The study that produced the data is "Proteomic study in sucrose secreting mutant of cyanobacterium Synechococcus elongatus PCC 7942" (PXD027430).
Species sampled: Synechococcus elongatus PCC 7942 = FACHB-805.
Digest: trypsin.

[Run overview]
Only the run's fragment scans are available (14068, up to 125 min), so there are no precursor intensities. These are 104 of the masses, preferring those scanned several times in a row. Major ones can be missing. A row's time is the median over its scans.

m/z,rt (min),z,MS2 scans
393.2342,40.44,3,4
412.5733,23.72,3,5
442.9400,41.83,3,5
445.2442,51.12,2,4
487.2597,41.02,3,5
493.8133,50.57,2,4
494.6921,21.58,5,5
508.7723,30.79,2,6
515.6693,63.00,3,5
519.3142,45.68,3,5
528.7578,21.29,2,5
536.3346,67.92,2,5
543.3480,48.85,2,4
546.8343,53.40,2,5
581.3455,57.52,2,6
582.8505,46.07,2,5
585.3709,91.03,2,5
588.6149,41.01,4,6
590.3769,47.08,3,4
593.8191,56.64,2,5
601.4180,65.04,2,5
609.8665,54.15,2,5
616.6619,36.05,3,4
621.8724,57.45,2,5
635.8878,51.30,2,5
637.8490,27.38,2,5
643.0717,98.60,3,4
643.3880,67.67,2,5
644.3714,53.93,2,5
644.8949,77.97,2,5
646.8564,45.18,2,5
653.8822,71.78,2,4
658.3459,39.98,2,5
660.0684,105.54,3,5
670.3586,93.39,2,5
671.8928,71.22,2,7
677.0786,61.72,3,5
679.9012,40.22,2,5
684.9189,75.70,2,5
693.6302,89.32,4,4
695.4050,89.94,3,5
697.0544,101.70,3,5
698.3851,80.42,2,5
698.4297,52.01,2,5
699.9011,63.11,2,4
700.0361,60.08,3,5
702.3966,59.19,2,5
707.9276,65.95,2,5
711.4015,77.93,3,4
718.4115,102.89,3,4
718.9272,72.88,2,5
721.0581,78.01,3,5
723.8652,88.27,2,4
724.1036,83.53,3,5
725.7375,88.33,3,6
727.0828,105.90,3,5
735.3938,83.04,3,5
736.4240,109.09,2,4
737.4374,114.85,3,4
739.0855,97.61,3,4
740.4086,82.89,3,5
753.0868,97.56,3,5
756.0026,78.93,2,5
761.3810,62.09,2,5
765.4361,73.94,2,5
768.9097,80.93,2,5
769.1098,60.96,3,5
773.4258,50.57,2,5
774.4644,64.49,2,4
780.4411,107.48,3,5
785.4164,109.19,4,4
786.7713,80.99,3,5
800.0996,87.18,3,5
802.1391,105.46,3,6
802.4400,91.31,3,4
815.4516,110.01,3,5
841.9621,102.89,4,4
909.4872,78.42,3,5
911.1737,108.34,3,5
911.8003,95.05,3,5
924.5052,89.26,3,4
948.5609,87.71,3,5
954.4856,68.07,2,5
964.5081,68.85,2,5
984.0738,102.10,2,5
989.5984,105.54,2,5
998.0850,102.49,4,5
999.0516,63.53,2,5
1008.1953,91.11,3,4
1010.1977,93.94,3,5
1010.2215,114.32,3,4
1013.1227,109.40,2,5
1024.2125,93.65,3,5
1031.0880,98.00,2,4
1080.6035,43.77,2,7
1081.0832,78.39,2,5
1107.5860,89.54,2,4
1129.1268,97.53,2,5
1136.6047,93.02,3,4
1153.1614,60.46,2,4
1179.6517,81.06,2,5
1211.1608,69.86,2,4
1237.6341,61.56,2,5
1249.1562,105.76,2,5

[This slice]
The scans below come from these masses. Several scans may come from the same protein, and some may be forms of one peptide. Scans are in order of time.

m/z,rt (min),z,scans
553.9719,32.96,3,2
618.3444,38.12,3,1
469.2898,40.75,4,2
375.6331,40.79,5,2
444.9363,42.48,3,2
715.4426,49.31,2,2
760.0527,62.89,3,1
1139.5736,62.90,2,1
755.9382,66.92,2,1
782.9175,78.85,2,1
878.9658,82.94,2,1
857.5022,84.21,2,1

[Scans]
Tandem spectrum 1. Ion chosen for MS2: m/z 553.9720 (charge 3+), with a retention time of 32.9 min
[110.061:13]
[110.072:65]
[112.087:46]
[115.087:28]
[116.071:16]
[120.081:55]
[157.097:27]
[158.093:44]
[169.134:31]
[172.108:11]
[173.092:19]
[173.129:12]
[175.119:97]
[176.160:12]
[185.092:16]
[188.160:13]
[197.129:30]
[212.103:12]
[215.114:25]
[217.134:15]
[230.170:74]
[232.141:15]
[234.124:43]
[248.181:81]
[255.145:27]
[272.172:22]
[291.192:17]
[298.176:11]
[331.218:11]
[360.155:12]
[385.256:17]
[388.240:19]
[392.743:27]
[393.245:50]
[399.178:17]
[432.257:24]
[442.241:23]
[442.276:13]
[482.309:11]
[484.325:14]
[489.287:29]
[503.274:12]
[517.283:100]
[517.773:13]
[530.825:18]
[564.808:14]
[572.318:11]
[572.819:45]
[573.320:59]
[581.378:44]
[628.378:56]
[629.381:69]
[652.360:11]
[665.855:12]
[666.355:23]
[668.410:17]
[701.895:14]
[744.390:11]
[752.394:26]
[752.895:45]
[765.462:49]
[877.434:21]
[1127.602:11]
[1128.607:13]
Proposed peptide: [TMT6plex]-TGEPFDRPVTVGR [99%]
Peak assignments: 112.09 = immonium R-NH3; 120.08 = immonium F; 158.09 = y1-NH3; 175.12 = y1; 215.11 = y2-NH3; 230.17 = cleaved tag; 232.14 = y2; 298.18 = internal PVT; 331.22 = b1; 360.16 = internal PFD; 388.24 = b2; 392.74 = y7++; 432.26 = y4; 489.29 = a3; 517.28 = b3; 572.32 = y10++; 628.38 = y6

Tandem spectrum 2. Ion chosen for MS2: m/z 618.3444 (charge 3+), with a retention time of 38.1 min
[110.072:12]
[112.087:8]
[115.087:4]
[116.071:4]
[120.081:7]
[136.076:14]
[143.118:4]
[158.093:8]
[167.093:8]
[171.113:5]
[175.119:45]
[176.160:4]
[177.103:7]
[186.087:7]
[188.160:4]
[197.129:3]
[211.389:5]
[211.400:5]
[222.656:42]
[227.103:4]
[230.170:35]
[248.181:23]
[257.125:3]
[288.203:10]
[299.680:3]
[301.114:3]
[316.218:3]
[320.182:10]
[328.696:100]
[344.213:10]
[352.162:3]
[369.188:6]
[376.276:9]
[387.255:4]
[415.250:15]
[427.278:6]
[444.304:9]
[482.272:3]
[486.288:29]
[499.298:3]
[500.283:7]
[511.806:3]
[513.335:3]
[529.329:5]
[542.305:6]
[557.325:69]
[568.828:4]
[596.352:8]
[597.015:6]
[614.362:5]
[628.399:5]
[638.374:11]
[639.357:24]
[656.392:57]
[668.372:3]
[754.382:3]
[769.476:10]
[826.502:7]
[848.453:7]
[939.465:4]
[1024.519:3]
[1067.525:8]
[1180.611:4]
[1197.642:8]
Proposed peptide: [TMT6plex]-NAAAVLGAGQDPDRLR [99%]
Peak assignments: 112.09 = immonium R-NH3; 143.12 = internal AV-CO; 158.09 = y1-NH3; 171.11 = internal AV; 175.12 = y1; 186.09 = internal GQ; 222.66 = y3++; 230.17 = cleaved tag; 257.13 = internal AGQ; 288.20 = y2; 301.11 = internal GQD; 316.22 = a1; 320.18 = y5-NH3++; 328.70 = y5++; 344.21 = b1; 369.19 = internal PDR; 387.26 = a2; 415.25 = b2; 427.28 = y3-NH3; 444.30 = y3; 482.27 = internal PDRL; 486.29 = b3; 529.33 = a4; 542.31 = y4-NH3; 557.33 = b4; 628.40 = a5; 656.39 = b5; 754.38 = y6-NH3; 769.48 = b6; 826.50 = b7; 939.47 = y8-NH3; 1067.53 = y10-NH3; 1180.61 = b11-NH3; 1197.64 = b11

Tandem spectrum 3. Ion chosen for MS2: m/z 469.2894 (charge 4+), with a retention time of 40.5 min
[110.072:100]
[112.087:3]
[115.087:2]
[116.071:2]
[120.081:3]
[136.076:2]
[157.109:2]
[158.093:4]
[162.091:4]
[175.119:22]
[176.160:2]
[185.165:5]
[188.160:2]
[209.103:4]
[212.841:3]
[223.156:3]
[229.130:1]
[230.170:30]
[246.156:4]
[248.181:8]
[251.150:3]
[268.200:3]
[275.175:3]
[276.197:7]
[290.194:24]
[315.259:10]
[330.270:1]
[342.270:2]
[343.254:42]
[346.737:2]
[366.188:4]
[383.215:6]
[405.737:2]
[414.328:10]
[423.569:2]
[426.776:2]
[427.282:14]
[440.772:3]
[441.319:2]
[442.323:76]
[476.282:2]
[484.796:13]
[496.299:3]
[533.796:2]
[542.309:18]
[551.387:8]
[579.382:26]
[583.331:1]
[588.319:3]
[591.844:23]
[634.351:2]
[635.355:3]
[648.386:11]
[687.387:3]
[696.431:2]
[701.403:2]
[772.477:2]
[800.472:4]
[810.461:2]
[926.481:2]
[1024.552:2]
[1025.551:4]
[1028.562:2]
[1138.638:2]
Proposed peptide: [TMT6plex]-LVHLVDDK[TMT6plex]IHAR [99%]
Peak assignments: 110.07 = immonium H; 112.09 = immonium R-NH3; 157.11 = y1-H2O; 158.09 = y1-NH3; 175.12 = y1; 209.10 = internal HA; 223.16 = internal HL-CO; 229.13 = y2-NH3; 230.17 = cleaved tag; 246.16 = y2; 251.15 = internal HL; 290.19 = b3++; 315.26 = a1; 343.25 = b1; 346.74 = b4++; 366.19 = y3-NH3; 383.22 = y3; 414.33 = a2; 427.28 = y5++; 442.32 = b2; 476.28 = y6-NH3++; 484.80 = y6++; 496.30 = y4; 533.80 = y7-NH3++; 542.31 = y7++; 551.39 = a3; 579.38 = b3; 583.33 = y8-NH3++; 588.32 = internal DDK[TMT6plex]; 591.84 = y8++; 648.39 = y9++; 687.39 = internal VDDK[TMT6plex]; 701.40 = internal DDK[TMT6plex]I

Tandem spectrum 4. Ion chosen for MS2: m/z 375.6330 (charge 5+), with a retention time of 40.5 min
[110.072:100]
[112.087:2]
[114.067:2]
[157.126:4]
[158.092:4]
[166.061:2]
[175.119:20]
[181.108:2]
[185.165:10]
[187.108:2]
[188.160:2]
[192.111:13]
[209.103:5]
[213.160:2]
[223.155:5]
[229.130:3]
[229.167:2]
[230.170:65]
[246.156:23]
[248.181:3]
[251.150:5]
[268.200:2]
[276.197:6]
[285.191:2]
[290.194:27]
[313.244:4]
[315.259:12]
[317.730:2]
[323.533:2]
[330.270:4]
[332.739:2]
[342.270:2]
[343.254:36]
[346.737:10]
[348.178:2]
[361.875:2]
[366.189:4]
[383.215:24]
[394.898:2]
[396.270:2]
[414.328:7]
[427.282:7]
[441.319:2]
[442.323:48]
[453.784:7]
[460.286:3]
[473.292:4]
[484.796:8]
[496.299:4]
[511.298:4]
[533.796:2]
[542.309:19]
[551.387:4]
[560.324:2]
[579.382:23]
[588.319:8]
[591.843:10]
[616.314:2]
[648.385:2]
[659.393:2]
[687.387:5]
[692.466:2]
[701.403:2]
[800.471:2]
Same neutral mass as scan 3, at another charge and at about the same time. The peaks in common include that scan's y2, y3, y4, y5++, y6++, y7++, y8++ and y9++.
Proposed peptide: [TMT6plex]-LVHLVDDK[TMT6plex]IHAR [99%]
Peak assignments: 110.07 = immonium H; 112.09 = immonium R-NH3; 158.09 = y1-NH3; 175.12 = y1; 181.11 = internal HA-CO; 185.17 = internal LV-CO; 192.11 = y3++; 209.10 = internal HA; 213.16 = internal LV; 223.16 = internal HL-CO; 229.13 = y2-NH3; 230.17 = cleaved tag; 246.16 = y2; 251.15 = internal HL; 285.19 = y5+++; 290.19 = b3++; 315.26 = a1; 323.53 = y6+++; 343.25 = b1; 346.74 = b4++; 361.88 = y7+++; 366.19 = y3-NH3; 383.22 = y3; 394.90 = y8+++; 396.27 = b5++; 414.33 = a2; 427.28 = y5++; 442.32 = b2; 453.78 = b6++; 460.29 = b8+++; 473.29 = internal DK[TMT6plex]; 484.80 = y6++; 496.30 = y4; 511.30 = b7++; 533.80 = y7-NH3++; 542.31 = y7++; 551.39 = a3; 579.38 = b3; 588.32 = internal DDK[TMT6plex]; 591.84 = y8++; 648.39 = y9++; 687.39 = internal VDDK[TMT6plex]; 692.47 = b4; 701.40 = internal DDK[TMT6plex]I

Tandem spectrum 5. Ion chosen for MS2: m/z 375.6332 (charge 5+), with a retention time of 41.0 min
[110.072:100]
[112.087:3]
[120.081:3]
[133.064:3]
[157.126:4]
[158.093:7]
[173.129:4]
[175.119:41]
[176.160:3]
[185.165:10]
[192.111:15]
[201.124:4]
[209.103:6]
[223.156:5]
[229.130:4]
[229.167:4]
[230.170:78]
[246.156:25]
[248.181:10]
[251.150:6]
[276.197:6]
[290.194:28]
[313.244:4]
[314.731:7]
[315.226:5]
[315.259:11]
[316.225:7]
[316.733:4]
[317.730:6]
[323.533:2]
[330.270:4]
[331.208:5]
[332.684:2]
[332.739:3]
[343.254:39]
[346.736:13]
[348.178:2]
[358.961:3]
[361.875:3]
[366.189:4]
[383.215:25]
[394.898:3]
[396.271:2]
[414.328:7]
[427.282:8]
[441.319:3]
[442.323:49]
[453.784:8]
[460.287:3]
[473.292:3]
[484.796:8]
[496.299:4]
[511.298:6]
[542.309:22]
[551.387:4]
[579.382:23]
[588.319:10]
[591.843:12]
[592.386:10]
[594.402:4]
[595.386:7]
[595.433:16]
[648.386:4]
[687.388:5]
Same precursor as scan 4. The peaks in common include scan 4's y5++, y6++, y6+++, y7++, y7+++, y8++, y8+++ and y9++.
Proposed peptide: [TMT6plex]-LVHLVDDK[TMT6plex]IHAR [99%]
Peak assignments: 110.07 = immonium H; 112.09 = immonium R-NH3; 158.09 = y1-NH3; 175.12 = y1; 192.11 = y3++; 209.10 = internal HA; 223.16 = internal HL-CO; 229.13 = y2-NH3; 230.17 = cleaved tag; 246.16 = y2; 251.15 = internal HL; 290.19 = b3++; 315.26 = a1; 323.53 = y6+++; 343.25 = b1; 346.74 = b4++; 361.88 = y7+++; 366.19 = y3-NH3; 383.22 = y3; 394.90 = y8+++; 396.27 = b5++; 414.33 = a2; 427.28 = y5++; 442.32 = b2; 453.78 = b6++; 460.29 = b8+++; 473.29 = internal DK[TMT6plex]; 484.80 = y6++; 496.30 = y4; 511.30 = b7++; 542.31 = y7++; 551.39 = a3; 579.38 = b3; 588.32 = internal DDK[TMT6plex]; 591.84 = y8++; 648.39 = y9++; 687.39 = internal VDDK[TMT6plex]

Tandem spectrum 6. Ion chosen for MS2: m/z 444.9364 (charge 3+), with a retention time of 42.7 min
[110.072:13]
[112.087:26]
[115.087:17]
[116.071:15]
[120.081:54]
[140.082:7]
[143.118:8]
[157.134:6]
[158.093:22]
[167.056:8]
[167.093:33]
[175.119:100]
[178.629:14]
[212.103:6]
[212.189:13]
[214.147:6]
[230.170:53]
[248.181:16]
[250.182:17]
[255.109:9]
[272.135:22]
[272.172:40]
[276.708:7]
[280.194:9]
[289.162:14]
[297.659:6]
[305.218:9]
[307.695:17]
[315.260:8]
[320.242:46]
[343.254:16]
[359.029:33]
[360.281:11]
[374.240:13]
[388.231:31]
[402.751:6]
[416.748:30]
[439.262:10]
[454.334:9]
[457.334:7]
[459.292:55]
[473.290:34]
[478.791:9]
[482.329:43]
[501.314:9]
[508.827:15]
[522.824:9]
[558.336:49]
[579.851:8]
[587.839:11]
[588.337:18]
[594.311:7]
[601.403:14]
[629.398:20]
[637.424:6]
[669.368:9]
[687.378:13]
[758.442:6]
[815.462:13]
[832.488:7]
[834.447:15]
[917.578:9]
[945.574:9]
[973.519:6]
Proposed peptide: [TMT6plex]-LRFEGLVNR [99%]
Peak assignments: 112.09 = immonium R-NH3; 120.08 = immonium F; 158.09 = y1-NH3; 175.12 = y1; 230.17 = cleaved tag; 250.18 = b2++; 272.14 = y2-NH3; 289.16 = y2; 315.26 = a1; 343.25 = b1; 388.23 = y3; 416.75 = b5++; 439.26 = p-NH3+++; 473.29 = b6++; 482.33 = b2-NH3; 501.31 = y4; 522.82 = b7++; 558.34 = y5; 579.85 = b8++; 629.40 = b3-NH3; 669.37 = y6-H2O; 687.38 = y6; 758.44 = b4-NH3; 815.46 = b5-NH3; 832.49 = b5; 834.45 = y7; 917.58 = a6; 945.57 = b6; 973.52 = y8-NH3

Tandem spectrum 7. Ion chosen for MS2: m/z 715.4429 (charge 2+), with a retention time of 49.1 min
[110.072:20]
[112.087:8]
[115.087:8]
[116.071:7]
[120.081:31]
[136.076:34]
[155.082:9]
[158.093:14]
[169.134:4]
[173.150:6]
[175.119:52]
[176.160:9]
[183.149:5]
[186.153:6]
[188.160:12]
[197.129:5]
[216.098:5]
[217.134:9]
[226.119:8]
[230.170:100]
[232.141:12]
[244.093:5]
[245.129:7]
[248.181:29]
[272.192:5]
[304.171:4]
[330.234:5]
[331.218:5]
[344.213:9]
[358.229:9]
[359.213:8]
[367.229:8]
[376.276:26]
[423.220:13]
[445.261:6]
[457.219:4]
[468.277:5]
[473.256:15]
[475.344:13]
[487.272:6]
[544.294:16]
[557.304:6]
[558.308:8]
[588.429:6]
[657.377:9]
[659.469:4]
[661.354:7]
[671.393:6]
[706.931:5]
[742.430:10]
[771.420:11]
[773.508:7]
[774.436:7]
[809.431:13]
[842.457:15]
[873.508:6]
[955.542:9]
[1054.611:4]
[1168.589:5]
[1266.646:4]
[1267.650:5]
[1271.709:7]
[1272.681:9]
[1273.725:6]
Proposed peptide: [TMT6plex]-NEALNAIVK[TMT6plex] [99%]
Peak assignments: 230.17 = cleaved tag; 330.23 = y4++; 344.21 = b1; 376.28 = y1; 445.26 = a2; 473.26 = b2; 475.34 = y2; 544.29 = b3; 588.43 = y3; 657.38 = b4; 659.47 = y4; 706.93 = p-NH3++; 771.42 = b5; 773.51 = y5; 842.46 = b6; 955.54 = b7; 1054.61 = b8
Likely co-fragmented peptide: [TMT6plex]-QMATLVPVEGR (2+, m/z 715.41): 175.12 = y1; 232.14 = y2; 557.30 = y5; 661.35 = b4; 774.44 = b5; 873.51 = b6

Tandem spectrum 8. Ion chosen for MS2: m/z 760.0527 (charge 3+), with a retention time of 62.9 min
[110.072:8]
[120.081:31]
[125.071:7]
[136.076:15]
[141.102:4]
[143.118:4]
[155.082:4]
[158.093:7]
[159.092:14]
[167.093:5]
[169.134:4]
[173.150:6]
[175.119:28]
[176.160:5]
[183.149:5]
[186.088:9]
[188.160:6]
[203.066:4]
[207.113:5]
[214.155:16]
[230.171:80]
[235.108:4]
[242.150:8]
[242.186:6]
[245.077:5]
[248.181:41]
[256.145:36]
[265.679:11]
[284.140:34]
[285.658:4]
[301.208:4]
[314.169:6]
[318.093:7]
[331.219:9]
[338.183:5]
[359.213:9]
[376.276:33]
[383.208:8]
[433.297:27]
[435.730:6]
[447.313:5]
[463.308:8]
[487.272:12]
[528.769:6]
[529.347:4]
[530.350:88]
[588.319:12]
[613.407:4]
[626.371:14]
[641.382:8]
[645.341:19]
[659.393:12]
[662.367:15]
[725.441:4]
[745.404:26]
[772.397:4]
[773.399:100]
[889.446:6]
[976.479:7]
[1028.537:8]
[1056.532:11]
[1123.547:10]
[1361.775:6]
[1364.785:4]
Proposed peptide: [TMT6plex]-EQTGQPWVFSDDEPGK[TMT6plex] [99%]
Peak assignments: 120.08 = immonium F; 155.08 = internal PG; 158.09 = internal GQ-CO; 159.09 = immonium W; 186.09 = internal GQ; 203.07 = internal SD; 207.11 = internal FS-CO; 230.17 = cleaved tag; 235.11 = internal FS; 245.08 = internal DE; 256.15 = internal PW-CO; 265.68 = y3++; 284.14 = internal PW; 318.09 = internal SDD; 331.22 = a1; 359.21 = b1; 376.28 = y1; 383.21 = internal PWV; 433.30 = y2; 487.27 = b2; 530.35 = y3; 588.32 = b3; 641.38 = y4-H2O; 645.34 = b4; 659.39 = y4; 745.40 = a5; 773.40 = b5; 889.45 = y6; 976.48 = y7; 1028.54 = a7; 1056.53 = b7; 1123.55 = y8

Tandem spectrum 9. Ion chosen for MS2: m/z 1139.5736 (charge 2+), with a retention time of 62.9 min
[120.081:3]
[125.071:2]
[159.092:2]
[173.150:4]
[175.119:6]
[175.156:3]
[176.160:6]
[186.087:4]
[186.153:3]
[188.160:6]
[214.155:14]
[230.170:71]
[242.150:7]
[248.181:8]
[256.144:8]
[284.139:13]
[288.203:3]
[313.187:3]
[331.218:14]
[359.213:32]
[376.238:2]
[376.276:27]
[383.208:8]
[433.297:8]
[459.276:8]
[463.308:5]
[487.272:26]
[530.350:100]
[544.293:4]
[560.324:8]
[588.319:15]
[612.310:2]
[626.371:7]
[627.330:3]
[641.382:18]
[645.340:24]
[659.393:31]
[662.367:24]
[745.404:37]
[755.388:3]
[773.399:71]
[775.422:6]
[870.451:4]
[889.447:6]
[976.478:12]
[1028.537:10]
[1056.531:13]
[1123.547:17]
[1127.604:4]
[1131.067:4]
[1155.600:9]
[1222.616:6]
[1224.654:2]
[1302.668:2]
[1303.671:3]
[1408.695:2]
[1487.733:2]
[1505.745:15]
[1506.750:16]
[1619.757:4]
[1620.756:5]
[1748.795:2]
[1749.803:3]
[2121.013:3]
The same neutral mass as scan 8, in a different charge state and at about the same time. Recurring here: that scan's b7, y1, y2, y3, y4, y6, y7 and y8.
Proposed peptide: [TMT6plex]-EQTGQPWVFSDDEPGK[TMT6plex] [99%]
Peak assignments: 120.08 = immonium F; 159.09 = immonium W; 186.09 = internal GQ; 230.17 = cleaved tag; 256.14 = internal PW-CO; 284.14 = internal PW; 331.22 = a1; 359.21 = b1; 376.28 = y1; 383.21 = internal PWV; 433.30 = y2; 459.28 = a2; 487.27 = b2; 530.35 = y3; 560.32 = a3; 588.32 = b3; 627.33 = b4-H2O; 641.38 = y4-H2O; 645.34 = b4; 659.39 = y4; 745.40 = a5; 755.39 = b5-H2O; 773.40 = b5; 870.45 = b6; 889.45 = y6; 976.48 = y7; 1028.54 = a7; 1056.53 = b7; 1123.55 = y8; 1127.60 = a8; 1131.07 = p-NH3++; 1155.60 = b8; 1222.62 = y9; 1302.67 = b9; 1303.67 = b9 isotope; 1408.70 = y10; 1487.73 = y11-H2O; 1505.75 = y11; 1506.75 = y11 isotope; 1619.76 = b12; 1620.76 = b12 isotope; 1748.80 = b13; 1749.80 = b13 isotope

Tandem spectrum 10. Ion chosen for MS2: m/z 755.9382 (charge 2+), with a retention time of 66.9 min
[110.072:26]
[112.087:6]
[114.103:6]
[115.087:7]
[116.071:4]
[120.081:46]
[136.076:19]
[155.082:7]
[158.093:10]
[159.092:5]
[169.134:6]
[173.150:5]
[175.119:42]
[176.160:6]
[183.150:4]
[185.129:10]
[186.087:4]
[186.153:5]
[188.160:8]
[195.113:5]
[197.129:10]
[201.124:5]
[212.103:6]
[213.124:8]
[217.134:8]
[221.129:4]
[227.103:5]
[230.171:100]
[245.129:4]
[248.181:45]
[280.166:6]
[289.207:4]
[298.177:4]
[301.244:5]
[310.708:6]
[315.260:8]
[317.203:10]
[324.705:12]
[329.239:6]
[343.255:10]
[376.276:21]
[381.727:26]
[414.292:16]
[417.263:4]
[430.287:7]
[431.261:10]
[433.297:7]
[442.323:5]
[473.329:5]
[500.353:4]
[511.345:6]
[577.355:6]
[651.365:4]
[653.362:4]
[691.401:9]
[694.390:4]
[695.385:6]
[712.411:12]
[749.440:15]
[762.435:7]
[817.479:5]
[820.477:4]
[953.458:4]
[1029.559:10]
Proposed peptide: [TMT6plex]-SLFNAPFEK[TMT6plex] [99%]
Peak assignments: 120.08 = immonium F; 230.17 = cleaved tag; 289.21 = a1; 317.20 = b1; 376.28 = y1; 430.29 = b2; 577.36 = b3; 691.40 = b4; 749.44 = y4; 762.44 = b5; 820.48 = y5

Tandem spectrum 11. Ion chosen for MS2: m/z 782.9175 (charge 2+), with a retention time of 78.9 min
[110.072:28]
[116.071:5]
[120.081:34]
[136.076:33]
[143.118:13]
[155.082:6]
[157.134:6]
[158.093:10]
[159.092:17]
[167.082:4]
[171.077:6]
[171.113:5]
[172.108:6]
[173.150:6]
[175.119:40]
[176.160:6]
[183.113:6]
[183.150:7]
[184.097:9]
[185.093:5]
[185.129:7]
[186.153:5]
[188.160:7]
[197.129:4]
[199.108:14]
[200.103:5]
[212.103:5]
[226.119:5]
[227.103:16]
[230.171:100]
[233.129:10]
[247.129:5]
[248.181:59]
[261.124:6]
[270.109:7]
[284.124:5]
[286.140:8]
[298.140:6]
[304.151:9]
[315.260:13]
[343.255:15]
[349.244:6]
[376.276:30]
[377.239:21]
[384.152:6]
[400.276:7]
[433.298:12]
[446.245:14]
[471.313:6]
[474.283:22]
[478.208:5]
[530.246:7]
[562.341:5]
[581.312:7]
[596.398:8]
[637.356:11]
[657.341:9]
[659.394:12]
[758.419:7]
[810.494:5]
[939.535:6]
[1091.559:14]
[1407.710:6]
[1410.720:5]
Proposed peptide: [TMT6plex]-LQGTEFADWLR [99%]
Peak assignments: 120.08 = immonium F; 158.09 = y1-NH3; 159.09 = immonium W; 175.12 = y1; 230.17 = cleaved tag; 315.26 = a1; 343.26 = b1; 471.31 = b2; 474.28 = y3; 758.42 = b5; 1091.56 = b8

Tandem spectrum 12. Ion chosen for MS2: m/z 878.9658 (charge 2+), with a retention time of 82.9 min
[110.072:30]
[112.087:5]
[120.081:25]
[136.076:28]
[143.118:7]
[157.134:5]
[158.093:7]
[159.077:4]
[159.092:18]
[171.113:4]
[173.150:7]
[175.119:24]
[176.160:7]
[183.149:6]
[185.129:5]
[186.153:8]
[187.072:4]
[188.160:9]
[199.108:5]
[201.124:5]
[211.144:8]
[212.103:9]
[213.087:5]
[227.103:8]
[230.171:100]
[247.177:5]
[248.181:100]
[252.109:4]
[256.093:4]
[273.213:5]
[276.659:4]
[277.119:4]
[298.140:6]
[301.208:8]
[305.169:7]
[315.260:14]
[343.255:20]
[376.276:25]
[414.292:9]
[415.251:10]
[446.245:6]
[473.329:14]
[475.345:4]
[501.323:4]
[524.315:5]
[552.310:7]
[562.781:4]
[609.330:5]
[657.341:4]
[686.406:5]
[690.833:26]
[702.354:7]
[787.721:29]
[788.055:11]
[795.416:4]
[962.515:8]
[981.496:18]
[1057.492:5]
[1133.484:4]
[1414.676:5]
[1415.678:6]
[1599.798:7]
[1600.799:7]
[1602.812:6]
Proposed peptide: [TMT6plex]-LASQGFEFSWLSR [99%]
Peak assignments: 112.09 = immonium R-NH3; 120.08 = immonium F; 158.09 = y1-NH3; 159.09 = immonium W; 175.12 = y1; 230.17 = cleaved tag; 315.26 = a1; 343.26 = b1; 414.29 = b2; 473.33 = a3; 501.32 = b3; 686.41 = b5; 795.42 = y6; 962.52 = b7; 1414.68 = y12; 1415.68 = y12 isotope

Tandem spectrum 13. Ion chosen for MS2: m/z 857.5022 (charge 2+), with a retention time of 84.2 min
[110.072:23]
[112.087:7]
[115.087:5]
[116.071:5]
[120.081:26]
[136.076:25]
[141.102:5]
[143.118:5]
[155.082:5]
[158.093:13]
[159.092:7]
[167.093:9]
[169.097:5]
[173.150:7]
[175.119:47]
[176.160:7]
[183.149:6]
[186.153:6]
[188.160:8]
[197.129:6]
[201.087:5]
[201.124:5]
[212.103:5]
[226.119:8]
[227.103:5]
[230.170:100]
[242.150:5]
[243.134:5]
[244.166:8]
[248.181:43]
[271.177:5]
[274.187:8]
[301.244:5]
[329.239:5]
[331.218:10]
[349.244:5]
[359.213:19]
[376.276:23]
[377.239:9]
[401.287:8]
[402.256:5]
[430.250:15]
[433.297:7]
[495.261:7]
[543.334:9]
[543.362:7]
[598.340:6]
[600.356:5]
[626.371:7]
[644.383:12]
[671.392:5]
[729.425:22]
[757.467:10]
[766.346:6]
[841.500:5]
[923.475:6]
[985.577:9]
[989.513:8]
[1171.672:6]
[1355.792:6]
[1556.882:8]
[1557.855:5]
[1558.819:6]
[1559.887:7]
Proposed peptide: [TMT6plex]-EALTLLDQAELLR [99%]
Peak assignments: 112.09 = immonium R-NH3; 158.09 = y1-NH3; 175.12 = y1; 230.17 = cleaved tag; 271.18 = y2-NH3; 331.22 = a1; 359.21 = b1; 401.29 = y3; 402.26 = a2; 430.25 = b2; 543.33 = b3; 626.37 = b4-H2O; 644.38 = b4; 729.43 = y6; 757.47 = b5; 985.58 = b7; 1171.67 = y10; 1355.79 = y12

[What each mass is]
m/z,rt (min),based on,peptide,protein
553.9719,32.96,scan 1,[TMT6plex]-TGEPFDRPVTVGR,rpoB
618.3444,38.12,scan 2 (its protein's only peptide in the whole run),[TMT6plex]-NAAAVLGAGQDPDRLR,cpcT (rests on one peptide)
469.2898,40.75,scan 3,[TMT6plex]-LVHLVDDK[TMT6plex]IHAR,rpoB
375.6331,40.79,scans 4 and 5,[TMT6plex]-LVHLVDDK[TMT6plex]IHAR,rpoB
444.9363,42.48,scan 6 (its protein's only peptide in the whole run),[TMT6plex]-LRFEGLVNR,Uncharacterized protein (Q31MX8) (rests on one peptide)
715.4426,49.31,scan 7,[TMT6plex]-NEALNAIVK[TMT6plex],rpoB
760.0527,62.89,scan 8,[TMT6plex]-EQTGQPWVFSDDEPGK[TMT6plex],rpoB
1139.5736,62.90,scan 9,[TMT6plex]-EQTGQPWVFSDDEPGK[TMT6plex],rpoB
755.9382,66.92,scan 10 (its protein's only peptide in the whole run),[TMT6plex]-SLFNAPFEK[TMT6plex],bioA (rests on one peptide)
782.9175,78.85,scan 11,[TMT6plex]-LQGTEFADWLR,Uncharacterized protein (Q54772)
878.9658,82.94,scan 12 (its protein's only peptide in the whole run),[TMT6plex]-LASQGFEFSWLSR,Coenzyme Q-binding protein COQ10 START domain-containing protein (Q31N28) (rests on one peptide)
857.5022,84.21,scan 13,[TMT6plex]-EALTLLDQAELLR,Uncharacterized protein (Q54772)

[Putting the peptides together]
- Scans 1, 3, 4, 5, 7, 8 and 9: 4 peptides of DNA-directed RNA polymerase subunit beta (rpoB, Q31N17). These scans cover residues 911-926, 934-946, 952-963 and 1019-1027 of its 1100 residues.
- Scans 11 and 13: 2 peptides of Uncharacterized protein (Synpcc7942_1951, Q54772). These scans cover residues 63-86 of its 120 residues.